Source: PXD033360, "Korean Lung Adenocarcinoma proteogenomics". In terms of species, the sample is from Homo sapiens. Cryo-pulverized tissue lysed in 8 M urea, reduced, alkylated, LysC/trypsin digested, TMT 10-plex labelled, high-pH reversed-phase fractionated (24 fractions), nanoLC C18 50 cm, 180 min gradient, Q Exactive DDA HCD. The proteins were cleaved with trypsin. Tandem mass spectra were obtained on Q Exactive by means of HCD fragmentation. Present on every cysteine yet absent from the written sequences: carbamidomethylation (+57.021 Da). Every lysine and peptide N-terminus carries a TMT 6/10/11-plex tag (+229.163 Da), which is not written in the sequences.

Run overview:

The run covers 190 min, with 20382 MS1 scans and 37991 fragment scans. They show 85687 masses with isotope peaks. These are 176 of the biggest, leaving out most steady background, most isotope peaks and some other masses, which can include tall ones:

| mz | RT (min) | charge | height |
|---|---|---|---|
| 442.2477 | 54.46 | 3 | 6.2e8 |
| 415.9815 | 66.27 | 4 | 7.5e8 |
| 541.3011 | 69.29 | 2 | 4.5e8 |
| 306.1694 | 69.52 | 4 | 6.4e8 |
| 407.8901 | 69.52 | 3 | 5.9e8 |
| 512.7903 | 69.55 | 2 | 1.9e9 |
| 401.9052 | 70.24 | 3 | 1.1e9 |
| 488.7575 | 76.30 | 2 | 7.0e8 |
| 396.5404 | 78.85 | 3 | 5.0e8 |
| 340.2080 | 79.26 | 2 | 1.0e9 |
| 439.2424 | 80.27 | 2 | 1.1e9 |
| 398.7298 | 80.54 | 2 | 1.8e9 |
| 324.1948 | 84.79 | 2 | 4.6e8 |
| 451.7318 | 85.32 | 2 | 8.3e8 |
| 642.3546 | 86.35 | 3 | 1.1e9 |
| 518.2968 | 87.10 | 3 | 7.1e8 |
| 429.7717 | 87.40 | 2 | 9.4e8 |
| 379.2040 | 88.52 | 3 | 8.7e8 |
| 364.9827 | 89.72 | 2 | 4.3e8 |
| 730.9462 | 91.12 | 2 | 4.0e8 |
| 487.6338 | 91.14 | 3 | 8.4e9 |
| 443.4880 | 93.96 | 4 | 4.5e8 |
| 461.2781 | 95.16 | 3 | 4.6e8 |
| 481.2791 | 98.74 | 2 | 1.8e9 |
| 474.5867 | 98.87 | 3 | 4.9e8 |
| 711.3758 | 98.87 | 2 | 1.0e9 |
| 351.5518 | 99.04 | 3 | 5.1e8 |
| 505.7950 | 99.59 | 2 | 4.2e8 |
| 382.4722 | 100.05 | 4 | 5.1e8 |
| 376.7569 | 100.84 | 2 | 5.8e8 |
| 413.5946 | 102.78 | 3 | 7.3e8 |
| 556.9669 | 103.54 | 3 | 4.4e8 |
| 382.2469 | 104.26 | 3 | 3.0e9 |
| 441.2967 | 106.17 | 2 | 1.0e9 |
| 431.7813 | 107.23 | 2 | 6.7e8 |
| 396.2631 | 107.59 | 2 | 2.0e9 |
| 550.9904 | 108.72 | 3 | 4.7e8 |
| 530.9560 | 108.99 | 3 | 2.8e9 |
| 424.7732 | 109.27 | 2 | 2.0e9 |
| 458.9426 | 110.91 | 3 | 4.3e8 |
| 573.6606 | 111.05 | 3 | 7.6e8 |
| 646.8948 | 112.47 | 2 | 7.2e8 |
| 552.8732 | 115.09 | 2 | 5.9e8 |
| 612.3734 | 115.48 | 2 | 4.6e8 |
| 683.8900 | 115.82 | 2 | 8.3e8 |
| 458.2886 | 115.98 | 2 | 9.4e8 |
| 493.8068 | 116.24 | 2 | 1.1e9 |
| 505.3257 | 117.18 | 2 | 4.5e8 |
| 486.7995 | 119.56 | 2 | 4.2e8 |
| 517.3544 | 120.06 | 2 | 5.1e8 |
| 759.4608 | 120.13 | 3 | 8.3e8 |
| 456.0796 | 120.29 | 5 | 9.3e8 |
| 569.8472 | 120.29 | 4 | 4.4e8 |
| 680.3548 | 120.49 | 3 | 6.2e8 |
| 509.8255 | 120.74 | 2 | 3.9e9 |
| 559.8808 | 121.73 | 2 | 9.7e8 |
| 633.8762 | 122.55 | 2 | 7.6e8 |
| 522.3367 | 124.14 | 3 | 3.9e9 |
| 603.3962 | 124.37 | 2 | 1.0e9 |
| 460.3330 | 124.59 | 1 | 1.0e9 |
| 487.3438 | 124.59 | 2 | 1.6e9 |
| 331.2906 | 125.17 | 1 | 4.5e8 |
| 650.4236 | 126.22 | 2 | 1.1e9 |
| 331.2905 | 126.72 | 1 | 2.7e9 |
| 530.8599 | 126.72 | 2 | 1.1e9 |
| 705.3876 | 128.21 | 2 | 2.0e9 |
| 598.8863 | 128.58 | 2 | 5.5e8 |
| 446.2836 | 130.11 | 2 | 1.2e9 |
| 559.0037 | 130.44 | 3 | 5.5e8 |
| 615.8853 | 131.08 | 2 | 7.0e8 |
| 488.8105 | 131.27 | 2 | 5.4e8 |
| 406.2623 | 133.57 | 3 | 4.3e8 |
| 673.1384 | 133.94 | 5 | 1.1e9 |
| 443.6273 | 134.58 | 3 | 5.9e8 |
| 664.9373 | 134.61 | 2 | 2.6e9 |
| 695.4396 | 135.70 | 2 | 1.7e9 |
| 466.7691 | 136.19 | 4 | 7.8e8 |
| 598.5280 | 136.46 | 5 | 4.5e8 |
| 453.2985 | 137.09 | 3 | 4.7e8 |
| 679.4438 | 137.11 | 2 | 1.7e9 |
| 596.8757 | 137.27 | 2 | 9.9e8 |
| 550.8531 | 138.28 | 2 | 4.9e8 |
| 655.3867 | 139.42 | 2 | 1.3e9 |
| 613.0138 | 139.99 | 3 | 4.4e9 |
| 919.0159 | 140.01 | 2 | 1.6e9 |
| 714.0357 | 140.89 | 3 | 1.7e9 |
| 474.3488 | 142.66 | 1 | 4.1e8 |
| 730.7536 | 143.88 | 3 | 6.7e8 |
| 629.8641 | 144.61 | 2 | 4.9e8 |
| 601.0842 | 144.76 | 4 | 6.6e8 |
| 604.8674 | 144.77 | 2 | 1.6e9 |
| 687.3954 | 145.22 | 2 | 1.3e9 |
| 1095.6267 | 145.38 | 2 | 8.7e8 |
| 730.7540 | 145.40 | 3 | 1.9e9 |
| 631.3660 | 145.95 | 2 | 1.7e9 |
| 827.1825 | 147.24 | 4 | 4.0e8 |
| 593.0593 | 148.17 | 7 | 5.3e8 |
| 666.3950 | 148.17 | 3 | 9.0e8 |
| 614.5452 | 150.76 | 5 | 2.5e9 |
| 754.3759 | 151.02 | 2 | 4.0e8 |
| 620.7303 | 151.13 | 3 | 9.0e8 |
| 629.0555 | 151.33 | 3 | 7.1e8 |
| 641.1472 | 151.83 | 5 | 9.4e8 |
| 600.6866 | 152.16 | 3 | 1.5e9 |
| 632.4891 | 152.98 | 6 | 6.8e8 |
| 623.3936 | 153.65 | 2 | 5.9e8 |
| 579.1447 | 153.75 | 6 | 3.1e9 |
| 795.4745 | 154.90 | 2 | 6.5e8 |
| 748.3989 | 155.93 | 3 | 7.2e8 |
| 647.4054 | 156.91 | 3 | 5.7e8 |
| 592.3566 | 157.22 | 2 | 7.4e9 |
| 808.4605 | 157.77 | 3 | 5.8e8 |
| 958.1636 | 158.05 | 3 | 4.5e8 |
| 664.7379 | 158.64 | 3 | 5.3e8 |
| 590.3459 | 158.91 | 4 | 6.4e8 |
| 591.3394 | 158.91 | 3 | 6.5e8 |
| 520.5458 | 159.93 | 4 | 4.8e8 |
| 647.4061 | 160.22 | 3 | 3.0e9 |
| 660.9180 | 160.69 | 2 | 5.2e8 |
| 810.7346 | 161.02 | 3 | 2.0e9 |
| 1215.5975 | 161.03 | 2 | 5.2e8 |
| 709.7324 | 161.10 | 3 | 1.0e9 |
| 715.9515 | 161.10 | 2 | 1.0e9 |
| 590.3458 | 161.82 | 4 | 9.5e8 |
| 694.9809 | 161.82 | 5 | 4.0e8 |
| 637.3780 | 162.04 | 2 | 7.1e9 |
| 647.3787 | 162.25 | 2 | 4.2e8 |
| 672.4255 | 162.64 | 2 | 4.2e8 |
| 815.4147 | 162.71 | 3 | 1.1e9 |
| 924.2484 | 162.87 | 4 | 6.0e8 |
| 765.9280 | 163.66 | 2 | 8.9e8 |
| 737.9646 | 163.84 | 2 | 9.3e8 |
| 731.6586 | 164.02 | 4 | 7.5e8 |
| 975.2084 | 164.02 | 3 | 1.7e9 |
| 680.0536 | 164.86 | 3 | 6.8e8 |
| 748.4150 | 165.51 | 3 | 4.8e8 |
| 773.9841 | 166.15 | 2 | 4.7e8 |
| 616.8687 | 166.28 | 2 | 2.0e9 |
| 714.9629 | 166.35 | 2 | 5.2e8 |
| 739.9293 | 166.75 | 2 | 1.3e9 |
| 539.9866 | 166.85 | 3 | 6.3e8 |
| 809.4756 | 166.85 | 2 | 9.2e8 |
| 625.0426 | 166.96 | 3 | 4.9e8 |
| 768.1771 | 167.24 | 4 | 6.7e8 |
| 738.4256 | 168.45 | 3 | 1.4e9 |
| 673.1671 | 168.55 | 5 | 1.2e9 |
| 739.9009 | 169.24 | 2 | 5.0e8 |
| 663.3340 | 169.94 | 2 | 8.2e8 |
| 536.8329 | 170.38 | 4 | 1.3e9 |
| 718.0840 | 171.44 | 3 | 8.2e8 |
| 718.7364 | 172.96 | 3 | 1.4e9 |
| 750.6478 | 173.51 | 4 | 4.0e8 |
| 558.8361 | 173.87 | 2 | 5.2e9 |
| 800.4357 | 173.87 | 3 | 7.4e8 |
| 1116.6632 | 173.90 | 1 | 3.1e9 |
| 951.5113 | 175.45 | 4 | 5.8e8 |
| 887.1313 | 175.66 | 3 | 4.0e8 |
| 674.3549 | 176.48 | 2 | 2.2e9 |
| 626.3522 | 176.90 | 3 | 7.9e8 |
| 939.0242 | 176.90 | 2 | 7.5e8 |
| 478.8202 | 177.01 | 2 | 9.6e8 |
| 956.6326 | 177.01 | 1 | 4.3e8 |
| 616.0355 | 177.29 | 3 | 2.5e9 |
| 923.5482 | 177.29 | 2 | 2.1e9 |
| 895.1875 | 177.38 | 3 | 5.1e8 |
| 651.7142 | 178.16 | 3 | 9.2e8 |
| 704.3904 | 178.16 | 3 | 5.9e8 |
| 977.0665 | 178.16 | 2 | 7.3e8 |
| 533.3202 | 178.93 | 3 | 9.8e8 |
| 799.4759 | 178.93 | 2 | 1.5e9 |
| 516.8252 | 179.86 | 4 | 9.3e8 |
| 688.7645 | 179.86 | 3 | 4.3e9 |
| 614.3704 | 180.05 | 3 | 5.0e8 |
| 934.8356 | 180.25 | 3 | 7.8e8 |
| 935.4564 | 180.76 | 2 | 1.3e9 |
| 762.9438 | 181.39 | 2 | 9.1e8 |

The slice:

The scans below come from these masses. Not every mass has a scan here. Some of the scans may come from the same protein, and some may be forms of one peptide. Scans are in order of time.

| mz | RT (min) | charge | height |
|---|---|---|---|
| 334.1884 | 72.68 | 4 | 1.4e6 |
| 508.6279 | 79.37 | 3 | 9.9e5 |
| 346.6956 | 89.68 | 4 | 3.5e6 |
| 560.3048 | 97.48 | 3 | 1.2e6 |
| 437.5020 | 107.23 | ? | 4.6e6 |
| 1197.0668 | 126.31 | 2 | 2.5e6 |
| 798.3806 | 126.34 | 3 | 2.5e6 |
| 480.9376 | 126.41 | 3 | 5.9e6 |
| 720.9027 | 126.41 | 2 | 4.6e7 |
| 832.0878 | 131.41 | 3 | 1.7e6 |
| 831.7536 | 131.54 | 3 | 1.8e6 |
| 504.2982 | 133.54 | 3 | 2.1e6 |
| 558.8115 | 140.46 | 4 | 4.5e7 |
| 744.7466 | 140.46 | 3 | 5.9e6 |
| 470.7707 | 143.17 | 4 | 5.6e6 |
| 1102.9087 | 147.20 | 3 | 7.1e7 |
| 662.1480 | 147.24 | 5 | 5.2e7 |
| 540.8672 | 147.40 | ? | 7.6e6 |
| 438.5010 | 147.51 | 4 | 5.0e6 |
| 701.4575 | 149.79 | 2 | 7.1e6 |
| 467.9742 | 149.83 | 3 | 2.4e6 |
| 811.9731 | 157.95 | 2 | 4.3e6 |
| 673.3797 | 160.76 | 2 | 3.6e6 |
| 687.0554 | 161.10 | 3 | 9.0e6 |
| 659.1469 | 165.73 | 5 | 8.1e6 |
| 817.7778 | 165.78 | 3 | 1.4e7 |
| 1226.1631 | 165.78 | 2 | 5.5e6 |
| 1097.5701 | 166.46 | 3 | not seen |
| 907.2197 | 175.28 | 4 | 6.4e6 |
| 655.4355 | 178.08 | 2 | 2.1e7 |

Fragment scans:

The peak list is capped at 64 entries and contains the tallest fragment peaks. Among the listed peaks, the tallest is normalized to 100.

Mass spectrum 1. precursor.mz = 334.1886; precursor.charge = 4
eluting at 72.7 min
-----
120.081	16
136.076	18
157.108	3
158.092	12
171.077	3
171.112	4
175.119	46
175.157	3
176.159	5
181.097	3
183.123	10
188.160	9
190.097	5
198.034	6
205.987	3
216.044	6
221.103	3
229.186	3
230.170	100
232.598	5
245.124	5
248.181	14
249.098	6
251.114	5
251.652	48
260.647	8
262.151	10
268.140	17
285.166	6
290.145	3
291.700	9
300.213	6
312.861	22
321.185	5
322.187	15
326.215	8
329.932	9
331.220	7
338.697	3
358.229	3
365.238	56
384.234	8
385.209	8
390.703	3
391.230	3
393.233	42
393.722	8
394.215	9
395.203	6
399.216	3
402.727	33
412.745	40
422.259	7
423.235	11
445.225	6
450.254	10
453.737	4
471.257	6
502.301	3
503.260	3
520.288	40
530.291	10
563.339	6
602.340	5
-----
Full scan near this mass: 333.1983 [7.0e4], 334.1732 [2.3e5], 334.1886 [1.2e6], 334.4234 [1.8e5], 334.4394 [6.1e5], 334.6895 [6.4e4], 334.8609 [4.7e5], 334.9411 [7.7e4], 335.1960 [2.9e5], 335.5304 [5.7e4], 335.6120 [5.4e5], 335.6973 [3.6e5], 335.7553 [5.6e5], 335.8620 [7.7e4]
Ions assigned:
y1 175.12
y2 322.19
y3 423.24
y4 520.29
y4²⁺ 260.65
y5²⁺ 338.70
y6²⁺ 402.73
y7²⁺ 471.26
b1 393.23
b2 530.29
y1-H2O 157.11
y1-NH3 158.09
y4-NH3 503.26
y6-H2O²⁺ 393.72
y6-NH3²⁺ 394.22
b4-NH3²⁺ 399.22
a1 365.24
a2 502.30
prec-NH3⁴⁺ 329.93
internal QR 285.17
imm(F) 120.08
imm(Y) 136.08
tag ion 230.17
Leading candidate: YHQRPTFR [0.99]
Source protein: Filamin-B (FLNB, O75369)

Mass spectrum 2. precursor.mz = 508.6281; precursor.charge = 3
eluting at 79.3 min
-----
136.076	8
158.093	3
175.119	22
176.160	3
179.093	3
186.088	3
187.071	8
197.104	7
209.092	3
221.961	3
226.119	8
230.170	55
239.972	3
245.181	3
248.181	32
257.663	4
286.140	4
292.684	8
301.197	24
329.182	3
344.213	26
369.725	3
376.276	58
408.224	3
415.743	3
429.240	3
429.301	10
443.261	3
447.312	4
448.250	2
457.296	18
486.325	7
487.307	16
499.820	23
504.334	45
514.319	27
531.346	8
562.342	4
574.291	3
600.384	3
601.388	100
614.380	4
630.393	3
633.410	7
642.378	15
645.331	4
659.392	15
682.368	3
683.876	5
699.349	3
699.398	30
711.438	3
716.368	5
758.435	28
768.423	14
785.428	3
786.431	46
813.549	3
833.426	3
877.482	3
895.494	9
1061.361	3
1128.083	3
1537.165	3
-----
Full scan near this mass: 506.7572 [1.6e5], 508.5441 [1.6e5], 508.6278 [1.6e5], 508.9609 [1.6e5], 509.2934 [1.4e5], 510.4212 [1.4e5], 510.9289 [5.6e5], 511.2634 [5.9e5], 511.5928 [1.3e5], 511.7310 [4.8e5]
Ions assigned:
y1 376.28
y2 504.33
y3 601.39
y3²⁺ 301.20
y4²⁺ 369.73
b1 344.21
b2 457.30
b3 514.32
b4 642.38
b5 699.40
b6 786.43
y2-NH3 487.31
y3-NH3²⁺ 292.68
b5-NH3 682.37
b6-H2O 768.42
a2 429.30
a3 486.33
a4 614.38
a6 758.44
internal GQ-CO 158.09
internal GQ 186.09
internal PQ 226.12
tag ion 230.17
Leading candidate: NIGQGSHPQK [0.99]
Source protein: Filamin-B (FLNB, O75369)

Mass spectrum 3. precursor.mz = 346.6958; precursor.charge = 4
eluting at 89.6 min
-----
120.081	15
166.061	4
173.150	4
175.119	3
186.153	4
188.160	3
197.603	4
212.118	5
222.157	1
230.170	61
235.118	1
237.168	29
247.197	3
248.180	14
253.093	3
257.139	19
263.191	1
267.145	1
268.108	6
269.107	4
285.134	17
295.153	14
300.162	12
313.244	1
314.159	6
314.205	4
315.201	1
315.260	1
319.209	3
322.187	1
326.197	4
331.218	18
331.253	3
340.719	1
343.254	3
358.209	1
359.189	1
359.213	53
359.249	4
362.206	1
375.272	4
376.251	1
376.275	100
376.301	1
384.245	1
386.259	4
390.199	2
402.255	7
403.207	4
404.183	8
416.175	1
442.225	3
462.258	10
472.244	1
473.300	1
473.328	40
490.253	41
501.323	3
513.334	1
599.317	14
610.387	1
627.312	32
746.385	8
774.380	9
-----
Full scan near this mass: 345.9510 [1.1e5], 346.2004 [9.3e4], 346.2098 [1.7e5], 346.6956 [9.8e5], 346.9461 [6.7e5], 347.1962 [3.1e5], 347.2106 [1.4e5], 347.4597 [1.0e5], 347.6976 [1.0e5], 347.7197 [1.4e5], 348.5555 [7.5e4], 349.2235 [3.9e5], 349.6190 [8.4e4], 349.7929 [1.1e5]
Ions assigned:
y1 376.28
y2 473.33
y2²⁺ 237.17
y3 610.39
b1 359.21
b2 490.25
b3 627.31
b3²⁺ 314.16
b4 774.38
y1-NH3 359.25
b2-H2O 472.24
a1 331.22
a2 462.26
a3 599.32
a4 746.39
internal HP 235.12
internal HF-CO 257.14
internal MH 269.11
internal HF 285.13
internal MHF 416.18
imm(F) 120.08
tag ion 230.17
Leading candidate: EMHFHPK [0.99]
Source protein: Pyruvate carboxylase, mitochondrial (PC, P11498)

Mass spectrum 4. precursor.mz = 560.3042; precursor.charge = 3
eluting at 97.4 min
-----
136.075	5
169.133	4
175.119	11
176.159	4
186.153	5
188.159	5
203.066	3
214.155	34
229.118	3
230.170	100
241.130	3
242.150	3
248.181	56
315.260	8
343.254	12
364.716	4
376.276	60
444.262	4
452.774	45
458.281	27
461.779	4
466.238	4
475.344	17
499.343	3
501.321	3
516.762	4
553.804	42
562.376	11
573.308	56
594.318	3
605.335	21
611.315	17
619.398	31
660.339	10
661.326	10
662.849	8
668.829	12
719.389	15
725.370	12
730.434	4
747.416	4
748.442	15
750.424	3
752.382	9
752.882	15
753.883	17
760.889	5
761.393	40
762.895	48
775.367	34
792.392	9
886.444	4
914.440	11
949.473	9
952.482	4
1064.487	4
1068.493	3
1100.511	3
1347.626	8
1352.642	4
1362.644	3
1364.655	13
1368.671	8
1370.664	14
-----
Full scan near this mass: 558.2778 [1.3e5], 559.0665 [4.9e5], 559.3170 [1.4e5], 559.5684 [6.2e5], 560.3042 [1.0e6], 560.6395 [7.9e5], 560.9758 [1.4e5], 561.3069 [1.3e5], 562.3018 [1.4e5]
Ions assigned:
y1 376.28
y2 475.34
y3 562.38
y4 619.40
y5 748.44
y6²⁺ 452.77
y8²⁺ 553.80
y9²⁺ 611.32
y10²⁺ 668.83
b1 343.25
b2 458.28
b3 573.31
b4 660.34
b5 775.37
b6²⁺ 466.24
y5-H2O 730.43
y6-NH3²⁺ 444.26
b6-NH3 914.44
b8-NH3 1100.51
a1 315.26
internal DS 203.07
tag ion 230.17
Leading candidate: LDDSDREGSVK [0.99]
Source protein: Interferon-induced protein with tetratricopeptide repeats 5 (IFIT5, Q13325)

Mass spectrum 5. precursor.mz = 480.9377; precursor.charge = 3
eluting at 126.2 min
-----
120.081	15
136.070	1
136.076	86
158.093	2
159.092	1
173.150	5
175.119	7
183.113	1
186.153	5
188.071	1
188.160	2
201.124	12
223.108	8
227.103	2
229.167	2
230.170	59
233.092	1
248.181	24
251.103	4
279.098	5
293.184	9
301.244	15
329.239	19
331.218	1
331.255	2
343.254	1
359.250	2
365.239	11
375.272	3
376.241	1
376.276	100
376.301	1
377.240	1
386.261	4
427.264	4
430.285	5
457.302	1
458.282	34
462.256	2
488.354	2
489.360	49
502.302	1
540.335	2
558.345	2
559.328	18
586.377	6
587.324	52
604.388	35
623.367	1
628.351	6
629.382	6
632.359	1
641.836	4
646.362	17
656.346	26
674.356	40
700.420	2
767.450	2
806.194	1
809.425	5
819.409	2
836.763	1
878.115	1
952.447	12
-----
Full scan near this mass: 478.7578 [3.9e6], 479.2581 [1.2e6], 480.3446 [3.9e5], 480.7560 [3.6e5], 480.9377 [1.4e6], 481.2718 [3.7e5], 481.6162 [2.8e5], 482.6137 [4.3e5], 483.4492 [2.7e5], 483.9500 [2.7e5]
Ions assigned:
y1 376.28
y2 489.36
y3 604.39
y4 767.45
b1 329.24
b2 458.28
b3 587.32
b4 674.36
b6 952.45
y1-NH3 359.25
y3-H2O 586.38
b4-H2O 656.35
b5-H2O 819.41
a1 301.24
a2 430.29
a3 559.33
a4 646.36
internal SY-CO 223.11
internal SY-H2O 233.09
internal SY 251.10
internal YD 279.10
imm(Y) 136.08
tag ion 230.17
Leading candidate: VEESYDLK [0.98]
Source protein: Serpin B3 (SERPINB3, P29508)

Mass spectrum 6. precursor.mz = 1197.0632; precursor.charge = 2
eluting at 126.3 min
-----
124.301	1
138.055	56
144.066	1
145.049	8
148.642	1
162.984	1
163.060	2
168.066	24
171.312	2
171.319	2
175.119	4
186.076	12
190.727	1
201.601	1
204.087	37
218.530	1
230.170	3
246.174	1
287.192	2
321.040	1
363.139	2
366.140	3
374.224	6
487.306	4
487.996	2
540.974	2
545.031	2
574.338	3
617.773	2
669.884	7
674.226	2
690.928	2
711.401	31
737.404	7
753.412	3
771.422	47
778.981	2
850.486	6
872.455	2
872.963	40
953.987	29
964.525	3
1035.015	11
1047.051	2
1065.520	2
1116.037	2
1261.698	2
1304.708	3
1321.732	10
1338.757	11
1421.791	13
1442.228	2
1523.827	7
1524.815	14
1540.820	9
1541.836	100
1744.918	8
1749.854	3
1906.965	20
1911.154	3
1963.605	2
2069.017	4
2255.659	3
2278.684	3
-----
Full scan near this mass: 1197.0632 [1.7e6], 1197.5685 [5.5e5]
Ions assigned:
y1 175.12
b1 287.19
b2 374.22
b3 487.31
b4 574.34
b5 737.40
b6 850.49
b7 964.53
HexNAc fragment 138.06
HexNAc fragment 144.07
HexNAc-2H2O 168.07
HexNAc-H2O 186.08
HexNAc 204.09
HexHexNAc 366.14
Y0²⁺ 669.88
Y1²⁺ 771.42
Y2²⁺ 872.96
Y3²⁺ 953.99
Y4²⁺ 1035.02
Y5²⁺ 1116.04
Y0 1338.76
Y1 1541.84
Y2 1744.92
Y3 1906.97
Y4 2069.02
tag ion 230.17
Leading candidate: GSLSYLN(+1054.37)VTR [0.90]
Source protein: Cathepsin D (CTSD, P07339)

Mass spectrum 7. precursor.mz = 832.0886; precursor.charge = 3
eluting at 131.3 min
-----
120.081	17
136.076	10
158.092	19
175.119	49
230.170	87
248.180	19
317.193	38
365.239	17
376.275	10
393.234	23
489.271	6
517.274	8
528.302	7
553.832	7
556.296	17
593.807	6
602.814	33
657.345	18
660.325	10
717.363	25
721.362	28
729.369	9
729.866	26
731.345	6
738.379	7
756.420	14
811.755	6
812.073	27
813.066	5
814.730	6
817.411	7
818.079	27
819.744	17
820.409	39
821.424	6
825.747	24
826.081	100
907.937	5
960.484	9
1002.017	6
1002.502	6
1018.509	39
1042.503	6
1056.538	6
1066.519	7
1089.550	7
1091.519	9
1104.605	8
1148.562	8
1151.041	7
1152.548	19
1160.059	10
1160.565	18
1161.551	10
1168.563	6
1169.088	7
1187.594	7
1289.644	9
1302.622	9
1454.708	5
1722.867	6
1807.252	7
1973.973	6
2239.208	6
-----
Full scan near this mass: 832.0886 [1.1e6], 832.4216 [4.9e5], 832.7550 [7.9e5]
Ions assigned:
y1 175.12
y3 317.19
y5 517.27
y7 721.36
y11²⁺ 602.81
y12²⁺ 660.33
y13²⁺ 738.38
b1 393.23
b2 556.30
b3 657.35
b4 756.42
b6 1018.51
b8 1289.64
b18²⁺ 1160.06
y1-NH3 158.09
y11-NH3 1187.59
y11-H2O²⁺ 593.81
y12-NH3 1302.62
y13-H2O²⁺ 729.37
y13-NH3²⁺ 729.87
y17-H2O²⁺ 960.48
y18-NH3²⁺ 1042.50
a1 365.24
a2 528.30
prec-H2O³⁺ 825.75
prec-NH3³⁺ 826.08
imm(F) 120.08
imm(Y) 136.08
tag ion 230.17
b18²⁺ M+1 1160.57
Leading candidate: YYTVFDRDNNRVGFAEAAR picked at isotope +1 [0.99]
Source protein: Cathepsin D (CTSD, P07339)

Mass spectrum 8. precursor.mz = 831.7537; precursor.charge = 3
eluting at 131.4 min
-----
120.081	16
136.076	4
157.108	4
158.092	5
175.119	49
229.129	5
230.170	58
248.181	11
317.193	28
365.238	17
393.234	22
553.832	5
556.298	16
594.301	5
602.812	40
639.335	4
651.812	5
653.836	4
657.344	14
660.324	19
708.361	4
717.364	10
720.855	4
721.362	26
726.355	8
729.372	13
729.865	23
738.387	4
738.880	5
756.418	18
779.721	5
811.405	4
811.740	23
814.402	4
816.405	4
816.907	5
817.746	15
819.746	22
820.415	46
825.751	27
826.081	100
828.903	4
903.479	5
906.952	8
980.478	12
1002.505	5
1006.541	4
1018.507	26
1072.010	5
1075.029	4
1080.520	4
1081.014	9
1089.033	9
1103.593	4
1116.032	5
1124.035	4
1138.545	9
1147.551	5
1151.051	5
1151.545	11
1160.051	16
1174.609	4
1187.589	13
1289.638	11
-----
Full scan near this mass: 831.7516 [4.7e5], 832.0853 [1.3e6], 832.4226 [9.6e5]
Ions assigned:
y1 175.12
y3 317.19
y7 721.36
y11²⁺ 602.81
y12²⁺ 660.32
b1 393.23
b2 556.30
b3 657.34
b4 756.42
b5 903.48
b6 1018.51
b7 1174.61
b8 1289.64
b16²⁺ 1089.03
y1-H2O 157.11
y1-NH3 158.09
y2-NH3 229.13
y11-NH3 1187.59
y11-NH3²⁺ 594.30
y12-NH3²⁺ 651.81
y13-H2O²⁺ 729.37
y13-NH3²⁺ 729.87
b3-H2O 639.34
b11-NH3²⁺ 828.90
b13-NH3²⁺ 906.95
b14-NH3²⁺ 980.48
b16-NH3²⁺ 1080.52
b17-NH3²⁺ 1116.03
a1 365.24
prec-H2O³⁺ 825.75
prec-NH3³⁺ 826.08
imm(F) 120.08
imm(Y) 136.08
tag ion 230.17
b16-NH3²⁺ M+1 1081.01
Leading candidate: YYTVFDRDNNRVGFAEAAR [0.99]
Source protein: Cathepsin D (CTSD, P07339)

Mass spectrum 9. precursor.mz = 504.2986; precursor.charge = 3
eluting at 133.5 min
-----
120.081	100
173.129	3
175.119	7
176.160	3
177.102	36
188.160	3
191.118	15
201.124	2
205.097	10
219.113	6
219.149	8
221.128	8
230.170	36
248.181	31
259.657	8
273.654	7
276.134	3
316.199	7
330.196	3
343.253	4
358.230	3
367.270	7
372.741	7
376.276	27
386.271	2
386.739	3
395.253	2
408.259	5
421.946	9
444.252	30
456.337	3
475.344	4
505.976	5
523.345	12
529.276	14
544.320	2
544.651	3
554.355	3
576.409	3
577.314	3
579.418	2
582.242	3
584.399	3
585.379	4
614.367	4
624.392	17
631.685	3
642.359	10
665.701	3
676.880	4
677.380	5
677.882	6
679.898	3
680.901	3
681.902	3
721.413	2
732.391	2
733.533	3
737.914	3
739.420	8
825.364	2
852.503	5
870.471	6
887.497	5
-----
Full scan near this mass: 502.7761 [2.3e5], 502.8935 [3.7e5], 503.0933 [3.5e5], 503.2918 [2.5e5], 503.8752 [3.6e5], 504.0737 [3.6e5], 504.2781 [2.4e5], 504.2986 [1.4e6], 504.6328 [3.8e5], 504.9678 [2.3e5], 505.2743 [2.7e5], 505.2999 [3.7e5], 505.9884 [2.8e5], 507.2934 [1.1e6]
Ions assigned:
y1 376.28
y2 523.35
y3 624.39
y4 739.42
y5 852.50
b1 386.27
b2²⁺ 273.65
b3²⁺ 330.20
b4²⁺ 386.74
b5 887.50
b5²⁺ 444.25
y4-H2O 721.41
b2-NH3 529.28
b3-NH3 642.36
b5-NH3 870.47
imm(F) 120.08
tag ion 230.17
Leading candidate: RCLLDTFK [0.99]
Source protein: Integrin-linked kinase-associated serine/threonine phosphatase 2C (ILKAP, Q9H0C8)

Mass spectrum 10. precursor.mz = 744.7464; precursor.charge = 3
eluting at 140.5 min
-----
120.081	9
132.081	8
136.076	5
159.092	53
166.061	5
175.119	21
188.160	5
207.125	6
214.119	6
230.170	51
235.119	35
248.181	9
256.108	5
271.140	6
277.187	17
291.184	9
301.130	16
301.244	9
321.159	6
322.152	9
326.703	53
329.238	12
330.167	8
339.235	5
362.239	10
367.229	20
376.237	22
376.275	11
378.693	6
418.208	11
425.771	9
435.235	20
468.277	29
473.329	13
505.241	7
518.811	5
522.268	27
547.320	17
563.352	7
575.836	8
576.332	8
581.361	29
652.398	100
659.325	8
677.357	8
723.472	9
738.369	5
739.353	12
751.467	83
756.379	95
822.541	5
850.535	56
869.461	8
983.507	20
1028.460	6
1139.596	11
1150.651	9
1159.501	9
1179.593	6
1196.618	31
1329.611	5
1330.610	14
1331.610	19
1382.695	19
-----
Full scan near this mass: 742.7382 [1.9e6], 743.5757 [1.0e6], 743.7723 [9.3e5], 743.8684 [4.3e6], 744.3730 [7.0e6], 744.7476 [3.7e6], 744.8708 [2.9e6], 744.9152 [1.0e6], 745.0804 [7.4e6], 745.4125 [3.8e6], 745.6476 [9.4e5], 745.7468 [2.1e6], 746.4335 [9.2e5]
Ions assigned:
y1 175.12
y3 435.24
y4 522.27
y5 659.33
y5²⁺ 330.17
y6 756.38
y6²⁺ 378.69
y7 869.46
y8 983.51
y10 1139.60
y11 1196.62
y12 1382.70
b1 367.23
b2 468.28
b3 581.36
b3²⁺ 291.18
b4 652.40
b4²⁺ 326.70
b5 751.47
b5²⁺ 376.24
b6 850.54
b6²⁺ 425.77
b7²⁺ 518.81
b8²⁺ 547.32
b9 1150.65
b9²⁺ 575.84
y2-NH3 321.16
y3-NH3 418.21
y4-NH3 505.24
y6-H2O 738.37
y6-NH3 739.35
y11-NH3 1179.59
b3-H2O 563.35
a1 339.24
a5 723.47
a6 822.54
internal PH-CO 207.13
internal VN 214.12
internal PH 235.12
internal GVN 271.14
internal WGG 301.13
internal PHS 322.15
imm(Y) 136.08
imm(W) 159.09
tag ion 230.17
Leading candidate: HTIAVVWGGVNIPHSPYR [0.99]
Source protein: Filamin-B (FLNB, O75369)

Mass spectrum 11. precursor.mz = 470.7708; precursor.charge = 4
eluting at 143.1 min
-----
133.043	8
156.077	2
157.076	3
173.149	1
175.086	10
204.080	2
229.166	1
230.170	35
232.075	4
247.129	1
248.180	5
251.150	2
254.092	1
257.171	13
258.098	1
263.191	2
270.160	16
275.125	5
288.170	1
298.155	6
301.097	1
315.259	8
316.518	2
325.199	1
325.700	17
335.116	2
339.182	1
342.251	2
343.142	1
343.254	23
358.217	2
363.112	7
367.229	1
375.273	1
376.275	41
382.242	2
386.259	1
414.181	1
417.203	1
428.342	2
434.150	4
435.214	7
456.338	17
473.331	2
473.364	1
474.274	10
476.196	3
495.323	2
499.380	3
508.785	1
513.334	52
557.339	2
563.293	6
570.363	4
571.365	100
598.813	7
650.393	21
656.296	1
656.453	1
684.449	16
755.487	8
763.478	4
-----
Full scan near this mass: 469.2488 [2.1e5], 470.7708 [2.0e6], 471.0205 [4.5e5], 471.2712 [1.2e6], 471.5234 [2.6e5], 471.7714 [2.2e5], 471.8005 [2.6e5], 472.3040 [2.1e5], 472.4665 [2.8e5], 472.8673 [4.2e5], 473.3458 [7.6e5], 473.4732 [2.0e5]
Ions assigned:
y1 376.28
y2 513.33
y2²⁺ 257.17
y3 650.39
y3²⁺ 325.70
y4 763.48
y4²⁺ 382.24
y6²⁺ 563.29
y7²⁺ 598.81
b1 343.25
b2 456.34
b3 571.37
b4 684.45
b5 755.49
y2-H2O 495.32
a1 315.26
a2 428.34
a4 656.45
internal AC-CO 204.08
internal AC 232.08
internal HH-CO 247.13
internal IH 251.15
internal HH 275.13
internal CW(+15.99)-CO 335.12
internal CW(+15.99) 363.11
internal ACW(+15.99) 434.15
internal CW(+15.99)I 476.20
imm(C(cam)) 133.04
tag ion 230.17
Leading candidate: LLDIACW(+15.99)IHHK [0.90]
Source protein: Cathepsin D (CTSD, P07339)

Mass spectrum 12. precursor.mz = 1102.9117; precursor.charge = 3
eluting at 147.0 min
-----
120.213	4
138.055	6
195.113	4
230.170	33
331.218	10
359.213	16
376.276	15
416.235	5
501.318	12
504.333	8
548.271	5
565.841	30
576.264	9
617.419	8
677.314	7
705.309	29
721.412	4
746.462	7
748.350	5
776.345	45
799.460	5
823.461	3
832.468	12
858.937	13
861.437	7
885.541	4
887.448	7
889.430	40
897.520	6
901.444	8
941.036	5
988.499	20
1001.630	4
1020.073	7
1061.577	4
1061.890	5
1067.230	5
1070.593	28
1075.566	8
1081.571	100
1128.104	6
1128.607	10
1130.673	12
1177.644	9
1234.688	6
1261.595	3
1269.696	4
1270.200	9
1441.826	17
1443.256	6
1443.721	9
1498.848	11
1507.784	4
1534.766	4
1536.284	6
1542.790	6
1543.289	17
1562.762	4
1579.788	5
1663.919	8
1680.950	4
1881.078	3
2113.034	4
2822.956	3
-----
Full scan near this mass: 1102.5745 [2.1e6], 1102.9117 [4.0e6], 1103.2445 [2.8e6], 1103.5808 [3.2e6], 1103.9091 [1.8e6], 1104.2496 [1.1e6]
Ions assigned:
y1 376.28
y2 504.33
y3 617.42
y4 746.46
y6 1001.63
y6²⁺ 501.32
y7 1130.67
y7²⁺ 565.84
y10 1441.83
y10²⁺ 721.41
y11 1498.85
y12²⁺ 799.46
b1 359.21
b2 416.24
b3 576.26
b4 705.31
b5 776.35
b6 889.43
b7 988.50
b10 1261.60
b13 1562.76
y5-NH3 885.54
y13-CH4SO 1680.95
b19-CH4SO 2113.03
a1 331.22
a3 548.27
a4 677.31
a5 748.35
a6 861.44
a13 1534.77
prec-CH4SO³⁺ 1081.57
tag ion 230.17
Leading candidate: EGCEAIVDTGTSLM(+15.99)VGPVDEVRELQK [0.90]
Source protein: Cathepsin D (CTSD, P07339)

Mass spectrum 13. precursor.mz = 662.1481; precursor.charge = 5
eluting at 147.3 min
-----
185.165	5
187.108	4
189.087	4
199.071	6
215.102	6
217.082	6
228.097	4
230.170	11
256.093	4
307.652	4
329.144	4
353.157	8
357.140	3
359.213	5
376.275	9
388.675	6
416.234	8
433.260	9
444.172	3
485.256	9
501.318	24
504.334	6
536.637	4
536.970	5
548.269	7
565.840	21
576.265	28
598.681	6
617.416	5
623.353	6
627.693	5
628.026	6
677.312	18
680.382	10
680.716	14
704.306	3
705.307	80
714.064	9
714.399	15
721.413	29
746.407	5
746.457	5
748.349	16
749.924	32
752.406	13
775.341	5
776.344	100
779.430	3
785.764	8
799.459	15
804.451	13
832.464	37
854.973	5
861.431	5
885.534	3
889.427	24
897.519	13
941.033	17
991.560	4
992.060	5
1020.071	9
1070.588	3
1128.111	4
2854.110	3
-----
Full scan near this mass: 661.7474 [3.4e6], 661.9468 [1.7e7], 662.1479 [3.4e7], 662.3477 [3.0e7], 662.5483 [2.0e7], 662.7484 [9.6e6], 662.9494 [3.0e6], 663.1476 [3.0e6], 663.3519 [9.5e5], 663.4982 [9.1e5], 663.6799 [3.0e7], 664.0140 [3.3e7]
Same neutral mass as scan 12, at another charge and at about the same time. The peaks in common include scan 12's y1, y2, y3, y4, y6²⁺, y7²⁺, y10²⁺ and y12²⁺.
Ions assigned:
y1 376.28
y2 504.33
y3 617.42
y4 746.46
y6²⁺ 501.32
y7²⁺ 565.84
y8²⁺ 623.35
y10²⁺ 721.41
y11²⁺ 749.92
y12²⁺ 799.46
b1 359.21
b2 416.23
b3 576.27
b4 705.31
b5 776.34
b6 889.43
y5-NH3 885.53
a3 548.27
a4 677.31
a5 748.35
a6 861.43
internal VD-CO 187.11
internal TS 189.09
internal DT-H2O 199.07
internal VD 215.10
internal DT 217.08
tag ion 230.17
Leading candidate: EGCEAIVDTGTSLM(+15.99)VGPVDEVRELQK [0.99]
Source protein: Cathepsin D (CTSD, P07339)

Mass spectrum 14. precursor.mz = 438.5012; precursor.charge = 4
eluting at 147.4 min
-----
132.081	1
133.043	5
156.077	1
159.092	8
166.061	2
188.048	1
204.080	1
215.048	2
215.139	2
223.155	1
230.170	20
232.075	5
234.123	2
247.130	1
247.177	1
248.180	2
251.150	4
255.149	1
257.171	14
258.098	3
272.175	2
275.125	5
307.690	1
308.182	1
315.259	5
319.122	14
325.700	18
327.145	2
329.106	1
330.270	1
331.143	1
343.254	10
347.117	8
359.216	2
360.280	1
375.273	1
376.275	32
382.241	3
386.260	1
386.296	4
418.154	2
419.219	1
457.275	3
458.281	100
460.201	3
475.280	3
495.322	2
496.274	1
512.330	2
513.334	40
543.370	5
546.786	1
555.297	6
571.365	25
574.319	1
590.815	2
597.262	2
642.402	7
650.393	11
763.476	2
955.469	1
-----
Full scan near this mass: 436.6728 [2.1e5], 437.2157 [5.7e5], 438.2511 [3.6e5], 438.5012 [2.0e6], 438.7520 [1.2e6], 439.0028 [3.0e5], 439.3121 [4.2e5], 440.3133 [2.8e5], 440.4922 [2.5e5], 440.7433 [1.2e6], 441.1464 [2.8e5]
Compared with scan 11, the neutral mass is about 129.08 Da lighter. The peaks in common include that scan's b1, y1, y2, y2²⁺, y3, y3²⁺, y4 and y4²⁺.
Ions assigned:
y1 376.28
y2 513.33
y2²⁺ 257.17
y3 650.39
y3²⁺ 325.70
y4 763.48
y4²⁺ 382.24
y5²⁺ 475.28
y6²⁺ 555.30
y7²⁺ 590.82
b1 343.25
b2 458.28
b3 571.37
b4 642.40
y2-H2O 495.32
y6-NH3²⁺ 546.79
a1 315.26
a3 543.37
internal AC-CO 204.08
internal IH-CO 223.16
internal AC 232.08
internal HH-CO 247.13
internal IH 251.15
internal HH 275.13
internal CW-CO 319.12
internal CW 347.12
internal ACW 418.15
internal CWI 460.20
internal CWIH 597.26
imm(C(cam)) 133.04
imm(W) 159.09
tag ion 230.17
Leading candidate: LDIACWIHHK [0.99]
Source protein: Cathepsin D (CTSD, P07339)

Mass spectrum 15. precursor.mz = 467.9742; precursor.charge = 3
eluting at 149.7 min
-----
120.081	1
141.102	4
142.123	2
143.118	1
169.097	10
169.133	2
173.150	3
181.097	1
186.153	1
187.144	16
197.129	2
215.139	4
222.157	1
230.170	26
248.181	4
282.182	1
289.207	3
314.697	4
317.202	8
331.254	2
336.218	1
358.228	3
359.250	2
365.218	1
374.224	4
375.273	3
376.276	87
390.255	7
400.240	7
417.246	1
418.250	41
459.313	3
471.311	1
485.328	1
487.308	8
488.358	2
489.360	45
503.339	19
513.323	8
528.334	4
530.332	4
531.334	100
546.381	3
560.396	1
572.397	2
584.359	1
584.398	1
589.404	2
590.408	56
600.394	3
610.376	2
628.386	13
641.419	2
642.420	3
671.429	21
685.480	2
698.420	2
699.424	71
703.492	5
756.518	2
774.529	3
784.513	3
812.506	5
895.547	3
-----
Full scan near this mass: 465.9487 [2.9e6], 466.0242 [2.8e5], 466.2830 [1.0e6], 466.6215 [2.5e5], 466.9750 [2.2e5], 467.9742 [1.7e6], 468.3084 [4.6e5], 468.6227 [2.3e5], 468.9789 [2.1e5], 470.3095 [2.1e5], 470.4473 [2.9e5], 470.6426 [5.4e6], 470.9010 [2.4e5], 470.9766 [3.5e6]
Ions assigned:
y1 376.28
y2 489.36
y3 590.41
y4 703.49
y5 774.53
b1 317.20
b2 418.25
b3 531.33
b4 628.39
b5 699.42
b6 812.51
y1-NH3 359.25
y3-H2O 572.40
y4-H2O 685.48
y5-H2O 756.52
b2-H2O 400.24
b3-H2O 513.32
b4-H2O 610.38
b7-H2O 895.55
a1 289.21
a2 390.26
a3 503.34
a4 600.39
a5 671.43
a6 784.51
internal PA-CO 141.10
internal PA 169.10
internal TL-CO 187.14
internal TL-H2O 197.13
internal TL 215.14
internal LPA 282.18
tag ion 230.17
Leading candidate: STLPAITLK [0.99]
Source protein: Cathepsin D (CTSD, P07339)

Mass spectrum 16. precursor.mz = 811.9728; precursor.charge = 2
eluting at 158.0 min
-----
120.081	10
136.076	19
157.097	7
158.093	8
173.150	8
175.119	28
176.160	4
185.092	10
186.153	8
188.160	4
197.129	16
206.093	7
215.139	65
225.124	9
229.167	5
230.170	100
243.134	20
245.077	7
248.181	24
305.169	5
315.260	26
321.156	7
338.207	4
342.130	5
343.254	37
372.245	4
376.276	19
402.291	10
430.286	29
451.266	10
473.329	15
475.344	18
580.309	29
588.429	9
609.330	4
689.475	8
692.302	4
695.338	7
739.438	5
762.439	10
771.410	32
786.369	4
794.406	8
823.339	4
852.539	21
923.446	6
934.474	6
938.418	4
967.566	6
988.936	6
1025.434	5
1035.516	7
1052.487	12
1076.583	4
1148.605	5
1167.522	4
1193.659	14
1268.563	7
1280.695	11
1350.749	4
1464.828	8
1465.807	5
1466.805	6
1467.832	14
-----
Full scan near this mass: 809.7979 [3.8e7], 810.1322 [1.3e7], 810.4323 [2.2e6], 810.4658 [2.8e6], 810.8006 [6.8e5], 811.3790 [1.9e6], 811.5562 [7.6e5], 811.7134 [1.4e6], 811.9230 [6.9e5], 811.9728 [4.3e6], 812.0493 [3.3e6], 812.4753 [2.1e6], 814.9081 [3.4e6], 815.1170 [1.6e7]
Ions assigned:
y2 475.34
y3 588.43
y4 689.48
y5 852.54
y6 967.57
y8 1193.66
y9 1280.70
b1 343.25
b2 430.29
b5 771.41
b6 934.47
b7 1035.52
b8 1148.61
a1 315.26
a2 402.29
internal PED 342.13
imm(Y) 136.08
tag ion 230.17
Leading candidate: LSPEDYTLKV [0.99]
Source protein: Cathepsin D (CTSD, P07339)

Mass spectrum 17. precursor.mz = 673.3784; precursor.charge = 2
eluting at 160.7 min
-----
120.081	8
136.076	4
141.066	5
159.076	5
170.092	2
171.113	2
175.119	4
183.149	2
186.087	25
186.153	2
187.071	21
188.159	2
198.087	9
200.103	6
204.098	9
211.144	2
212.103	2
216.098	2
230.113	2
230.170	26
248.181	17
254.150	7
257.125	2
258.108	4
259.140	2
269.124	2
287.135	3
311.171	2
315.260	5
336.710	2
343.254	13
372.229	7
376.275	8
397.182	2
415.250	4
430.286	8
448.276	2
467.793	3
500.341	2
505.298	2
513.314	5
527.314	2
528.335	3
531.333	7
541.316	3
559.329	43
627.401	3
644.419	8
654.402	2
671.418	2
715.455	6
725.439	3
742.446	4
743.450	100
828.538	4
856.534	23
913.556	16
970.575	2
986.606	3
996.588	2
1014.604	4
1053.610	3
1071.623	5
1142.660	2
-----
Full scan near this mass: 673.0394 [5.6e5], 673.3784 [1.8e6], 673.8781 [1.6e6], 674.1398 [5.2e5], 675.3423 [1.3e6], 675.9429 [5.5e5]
Ions assigned:
y2 204.10
b1 343.25
b2 430.29
b3 559.33
b5 743.45
b6 856.53
b7 913.56
b8 1014.60
b9 1071.62
b10 1142.66
y2-H2O 186.09
y2-NH3 187.07
y3-H2O 257.13
y3-NH3 258.11
b3-H2O 541.32
b4-H2O 654.40
b5-H2O 725.44
b8-H2O 996.59
b9-H2O 1053.61
a1 315.26
a3 531.33
a5 715.46
a6 828.54
a8 986.61
internal GT-H2O 141.07
internal GT 159.08
internal LG 171.11
internal GTG-H2O 198.09
internal AQ 200.10
internal TGA-H2O 212.10
internal GTG 216.10
internal TGA 230.11
internal GTGA 287.14
tag ion 230.17
Leading candidate: LSELALGTGAQG [0.99]
Source protein: [F-actin]-monooxygenase MICAL1 (MICAL1, Q8TDZ2)

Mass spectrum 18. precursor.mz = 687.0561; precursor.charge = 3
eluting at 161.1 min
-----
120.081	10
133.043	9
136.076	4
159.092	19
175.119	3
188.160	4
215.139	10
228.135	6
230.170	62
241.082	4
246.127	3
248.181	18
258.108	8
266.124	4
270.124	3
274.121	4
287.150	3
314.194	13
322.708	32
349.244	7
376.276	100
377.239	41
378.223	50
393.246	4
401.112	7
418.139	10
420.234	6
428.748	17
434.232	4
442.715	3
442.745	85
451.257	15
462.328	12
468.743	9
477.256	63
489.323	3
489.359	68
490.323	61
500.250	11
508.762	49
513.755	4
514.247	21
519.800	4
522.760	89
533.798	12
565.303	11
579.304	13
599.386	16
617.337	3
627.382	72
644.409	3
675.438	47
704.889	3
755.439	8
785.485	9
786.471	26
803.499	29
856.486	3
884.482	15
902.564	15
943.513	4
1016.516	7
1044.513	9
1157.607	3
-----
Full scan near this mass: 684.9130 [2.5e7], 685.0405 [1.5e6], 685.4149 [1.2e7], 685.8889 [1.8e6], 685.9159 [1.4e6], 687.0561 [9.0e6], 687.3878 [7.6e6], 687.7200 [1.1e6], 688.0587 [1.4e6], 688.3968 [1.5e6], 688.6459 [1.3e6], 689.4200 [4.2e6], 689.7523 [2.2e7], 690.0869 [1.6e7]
Ions assigned:
y1 376.28
y2 489.36
y3 675.44
y4 803.50
y5 902.56
b1 377.24
b2 490.32
b3 627.38
b3²⁺ 314.19
b4 755.44
b4²⁺ 378.22
b5 884.48
b5²⁺ 442.75
b6 1044.51
b6²⁺ 522.76
b7 1157.61
b7²⁺ 579.30
y4-H2O 785.49
y4-NH3 786.47
b5-NH3²⁺ 434.23
b6-H2O²⁺ 513.76
b6-NH3²⁺ 514.25
a1 349.24
a2 462.33
a3 599.39
a5 856.49
a6 1016.52
internal VQ 228.14
internal CL-CO 246.13
internal QE 258.11
internal HQ 266.12
internal CL 274.12
internal QEC 418.14
imm(F) 120.08
imm(C(cam)) 133.04
imm(W) 159.09
tag ion 230.17
Leading candidate: FIHQECLVQWLK [0.99]
Source protein: E3 ubiquitin-protein ligase MARCHF6 (MARCHF6, O60337)

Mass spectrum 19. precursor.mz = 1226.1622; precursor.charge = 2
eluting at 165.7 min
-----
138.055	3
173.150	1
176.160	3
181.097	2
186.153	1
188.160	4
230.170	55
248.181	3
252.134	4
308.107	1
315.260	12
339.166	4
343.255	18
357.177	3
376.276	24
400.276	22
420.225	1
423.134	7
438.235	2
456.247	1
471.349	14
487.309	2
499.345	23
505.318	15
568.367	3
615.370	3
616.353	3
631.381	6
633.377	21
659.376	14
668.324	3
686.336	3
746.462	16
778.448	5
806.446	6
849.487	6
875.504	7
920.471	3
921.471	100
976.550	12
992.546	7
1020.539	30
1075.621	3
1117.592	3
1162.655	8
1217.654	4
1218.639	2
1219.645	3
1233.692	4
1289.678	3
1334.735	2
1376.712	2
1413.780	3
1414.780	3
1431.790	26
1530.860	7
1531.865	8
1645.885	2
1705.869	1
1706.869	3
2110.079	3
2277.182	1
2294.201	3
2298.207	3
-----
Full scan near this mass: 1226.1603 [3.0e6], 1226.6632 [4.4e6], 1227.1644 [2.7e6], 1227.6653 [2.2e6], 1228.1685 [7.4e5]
Ions assigned:
y1 376.28
y2 505.32
y3 633.38
y4 746.46
y5 875.50
y6 976.55
y7 1075.62
y8 1162.66
y9 1233.69
y10 1334.74
y11 1431.79
y12 1530.86
y13 1645.89
b1 343.26
b2 400.28
b3 499.35
b4 659.38
b5 806.45
b6 921.47
b7 1020.54
b8 1117.59
b9 1218.64
b10 1289.68
b11 1376.71
b14 1705.87
y2-H2O 487.31
y3-H2O 615.37
y3-NH3 616.35
y11-H2O 1413.78
a1 315.26
a3 471.35
a4 631.38
a5 778.45
a7 992.55
prec-NH3²⁺ 1217.65
internal CF 308.11
internal PTAS 357.18
internal CFD 423.13
internal PTASV 456.25
tag ion 230.17
b9 M+1 1219.65
y11-H2O M+1 1414.78
y12 M+1 1531.87
Leading candidate: LGVCFDVPTASVTEIQEK [0.99]
Source protein: Nucleolar RNA helicase 2 (DDX21, Q9NR30)

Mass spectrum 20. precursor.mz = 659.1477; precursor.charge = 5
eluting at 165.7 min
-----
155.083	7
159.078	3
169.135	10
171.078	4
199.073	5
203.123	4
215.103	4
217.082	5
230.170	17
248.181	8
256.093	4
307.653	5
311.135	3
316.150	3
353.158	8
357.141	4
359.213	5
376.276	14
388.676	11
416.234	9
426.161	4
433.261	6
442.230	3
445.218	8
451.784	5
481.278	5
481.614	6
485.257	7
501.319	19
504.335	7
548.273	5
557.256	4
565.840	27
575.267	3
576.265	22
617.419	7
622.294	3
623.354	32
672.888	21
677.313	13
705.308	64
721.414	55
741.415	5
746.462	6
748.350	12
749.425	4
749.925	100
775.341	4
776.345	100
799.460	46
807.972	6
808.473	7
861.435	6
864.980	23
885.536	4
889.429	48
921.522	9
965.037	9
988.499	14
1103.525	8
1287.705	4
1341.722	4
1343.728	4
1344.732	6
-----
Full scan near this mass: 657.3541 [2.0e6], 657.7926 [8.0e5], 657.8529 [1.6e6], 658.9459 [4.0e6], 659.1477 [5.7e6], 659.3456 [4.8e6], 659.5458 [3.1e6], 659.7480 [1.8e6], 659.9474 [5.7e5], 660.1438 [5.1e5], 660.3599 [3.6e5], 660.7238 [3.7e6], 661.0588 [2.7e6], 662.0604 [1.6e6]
Ions assigned:
y1 376.28
y2 504.34
y3 617.42
y4 746.46
y5²⁺ 451.78
y6²⁺ 501.32
y7²⁺ 565.84
y8²⁺ 623.35
y9²⁺ 672.89
y10²⁺ 721.41
y10³⁺ 481.28
y11²⁺ 749.93
y12²⁺ 799.46
y13²⁺ 864.98
y14²⁺ 921.52
y15²⁺ 965.04
b1 359.21
b2 416.23
b3 576.27
b4 705.31
b5 776.35
b6 889.43
b7 988.50
b8 1103.53
y5-NH3 885.54
y11-NH3²⁺ 741.42
a3 548.27
a4 677.31
a5 748.35
a6 861.44
internal GP 155.08
internal TG 159.08
internal DT-H2O 199.07
internal VD 215.10
internal DT 217.08
internal VDT 316.15
tag ion 230.17
y10³⁺ M+1 481.61
Leading candidate: EGCEAIVDTGTSLMVGPVDEVRELQK picked at isotope +1 [0.99]
Source protein: Cathepsin D (CTSD, P07339)

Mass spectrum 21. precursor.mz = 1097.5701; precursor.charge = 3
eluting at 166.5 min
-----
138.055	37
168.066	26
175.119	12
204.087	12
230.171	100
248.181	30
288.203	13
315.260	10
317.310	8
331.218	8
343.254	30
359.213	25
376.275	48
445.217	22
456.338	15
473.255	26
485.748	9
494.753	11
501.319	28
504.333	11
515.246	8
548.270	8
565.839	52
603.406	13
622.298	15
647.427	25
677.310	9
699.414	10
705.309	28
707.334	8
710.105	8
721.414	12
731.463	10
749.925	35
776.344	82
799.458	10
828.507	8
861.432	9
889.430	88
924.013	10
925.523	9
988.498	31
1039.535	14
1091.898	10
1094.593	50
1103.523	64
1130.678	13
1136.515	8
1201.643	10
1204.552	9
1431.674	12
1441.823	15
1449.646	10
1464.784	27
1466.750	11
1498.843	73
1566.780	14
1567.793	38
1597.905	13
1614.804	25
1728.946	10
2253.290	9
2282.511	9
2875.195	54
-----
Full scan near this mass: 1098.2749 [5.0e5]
Relative to scan 13, the neutral mass is about 16.02 Da lighter. Shared peaks include scan 13's b6, y1, y2, y6²⁺, y7²⁺, y10²⁺, y11²⁺ and y12²⁺.
Ions assigned:
y1 376.28
y2 504.33
y6²⁺ 501.32
y7 1130.68
y7²⁺ 565.84
y10 1441.82
y10²⁺ 721.41
y11 1498.84
y11²⁺ 749.93
y12 1597.91
y12²⁺ 799.46
y13 1728.95
y18²⁺ 1094.59
y20²⁺ 1201.64
y25²⁺ 1466.75
b1 359.21
b4 705.31
b5 776.34
b6 889.43
b7 988.50
b8 1103.52
b12-H2O 1431.67
a1 331.22
a3 548.27
a4 677.31
a6 861.43
prec-NH3³⁺ 1091.90
tag ion 230.17
Leading candidate: EGCEAIVDTGTSLMVGPVDEVRELQK [0.99]
Source protein: Cathepsin D (CTSD, P07339)

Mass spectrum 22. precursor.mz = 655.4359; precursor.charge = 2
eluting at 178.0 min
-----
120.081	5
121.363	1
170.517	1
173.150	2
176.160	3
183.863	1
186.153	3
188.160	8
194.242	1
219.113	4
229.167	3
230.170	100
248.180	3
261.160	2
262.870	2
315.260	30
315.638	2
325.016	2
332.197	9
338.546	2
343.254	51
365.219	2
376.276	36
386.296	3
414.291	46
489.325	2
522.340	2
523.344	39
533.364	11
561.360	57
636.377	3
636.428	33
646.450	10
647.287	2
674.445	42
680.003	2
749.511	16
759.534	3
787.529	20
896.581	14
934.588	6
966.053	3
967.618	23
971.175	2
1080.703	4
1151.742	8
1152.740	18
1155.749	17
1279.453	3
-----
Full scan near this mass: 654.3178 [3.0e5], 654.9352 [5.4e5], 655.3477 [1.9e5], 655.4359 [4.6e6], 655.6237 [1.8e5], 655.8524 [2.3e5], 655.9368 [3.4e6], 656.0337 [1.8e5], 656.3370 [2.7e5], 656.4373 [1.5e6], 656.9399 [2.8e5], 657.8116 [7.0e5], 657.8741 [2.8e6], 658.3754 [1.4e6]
Ions assigned:
y1 376.28
y2 523.34
y3 636.43
y4 749.51
y5 896.58
y6 967.62
b1 343.25
b2 414.29
b3 561.36
b4 674.45
b5 787.53
b6 934.59
a1 315.26
a2 386.30
a3 533.36
a4 646.45
a5 759.53
internal AF 219.11
internal FL 261.16
internal AFL 332.20
imm(F) 120.08
tag ion 230.17
Leading candidate: LAFLLFK [0.99]
Source protein: Large ribosomal subunit protein mL38 (MRPL38, Q96DV4)

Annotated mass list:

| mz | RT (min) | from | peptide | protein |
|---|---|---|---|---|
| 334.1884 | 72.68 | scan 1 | YHQRPTFR | FLNB |
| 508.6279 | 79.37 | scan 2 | NIGQGSHPQK | FLNB |
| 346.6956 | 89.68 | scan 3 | EMHFHPK | PC |
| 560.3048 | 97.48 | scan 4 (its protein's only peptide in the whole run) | LDDSDREGSVK | IFIT5 (rests on one peptide) |
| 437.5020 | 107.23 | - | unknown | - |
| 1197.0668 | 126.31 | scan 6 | GSLSYLN(+1054.37)VTR | CTSD |
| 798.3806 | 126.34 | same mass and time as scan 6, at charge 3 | GSLSYLN(+1054.37)VTR | CTSD |
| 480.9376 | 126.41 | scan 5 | VEESYDLK | SERPINB3 |
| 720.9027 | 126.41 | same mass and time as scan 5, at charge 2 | VEESYDLK | SERPINB3 |
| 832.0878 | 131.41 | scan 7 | YYTVFDRDNNRVGFAEAAR picked at isotope +1 | CTSD |
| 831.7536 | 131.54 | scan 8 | YYTVFDRDNNRVGFAEAAR | CTSD |
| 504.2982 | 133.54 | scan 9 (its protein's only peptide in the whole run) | RCLLDTFK | ILKAP (rests on one peptide) |
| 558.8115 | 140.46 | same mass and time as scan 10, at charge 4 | HTIAVVWGGVNIPHSPYR | FLNB |
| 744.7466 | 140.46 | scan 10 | HTIAVVWGGVNIPHSPYR | FLNB |
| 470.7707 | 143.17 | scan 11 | LLDIACW(+15.99)IHHK | CTSD |
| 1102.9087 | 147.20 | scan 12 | EGCEAIVDTGTSLM(+15.99)VGPVDEVRELQK | CTSD |
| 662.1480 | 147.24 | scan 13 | EGCEAIVDTGTSLM(+15.99)VGPVDEVRELQK | CTSD |
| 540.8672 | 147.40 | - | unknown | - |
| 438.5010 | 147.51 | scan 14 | LDIACWIHHK | CTSD |
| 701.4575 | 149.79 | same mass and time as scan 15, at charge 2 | STLPAITLK | CTSD |
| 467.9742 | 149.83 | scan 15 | STLPAITLK | CTSD |
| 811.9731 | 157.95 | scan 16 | LSPEDYTLKV | CTSD |
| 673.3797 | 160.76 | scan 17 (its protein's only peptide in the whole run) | LSELALGTGAQG | MICAL1 (rests on one peptide) |
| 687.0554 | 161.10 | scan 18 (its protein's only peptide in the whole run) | FIHQECLVQWLK | MARCHF6 (rests on one peptide) |
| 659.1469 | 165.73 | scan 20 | EGCEAIVDTGTSLMVGPVDEVRELQK picked at isotope +1 | CTSD |
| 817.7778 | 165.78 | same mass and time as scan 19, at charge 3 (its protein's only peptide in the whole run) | LGVCFDVPTASVTEIQEK | DDX21 (rests on one peptide) |
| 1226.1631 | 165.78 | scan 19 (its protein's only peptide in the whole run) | LGVCFDVPTASVTEIQEK | DDX21 (rests on one peptide) |
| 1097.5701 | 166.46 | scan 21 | EGCEAIVDTGTSLMVGPVDEVRELQK | CTSD |
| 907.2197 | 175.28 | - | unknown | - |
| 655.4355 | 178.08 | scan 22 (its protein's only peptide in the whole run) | LAFLLFK | MRPL38 (rests on one peptide) |

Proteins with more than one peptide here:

- Scans 1, 2 and 10: 3 peptides of Filamin-B (FLNB, O75369). These scans cover residues 66-73, 716-733 and 735-744 of its 2602 residues.
- Scans 6, 7, 8, 11, 12, 13, 14, 15, 16, 20 and 21: 7 peptides of Cathepsin D (CTSD, P07339). These scans cover residues 112-122, 257-266, 288-313, 333-341, 349-358 and 393-411 of its 412 residues.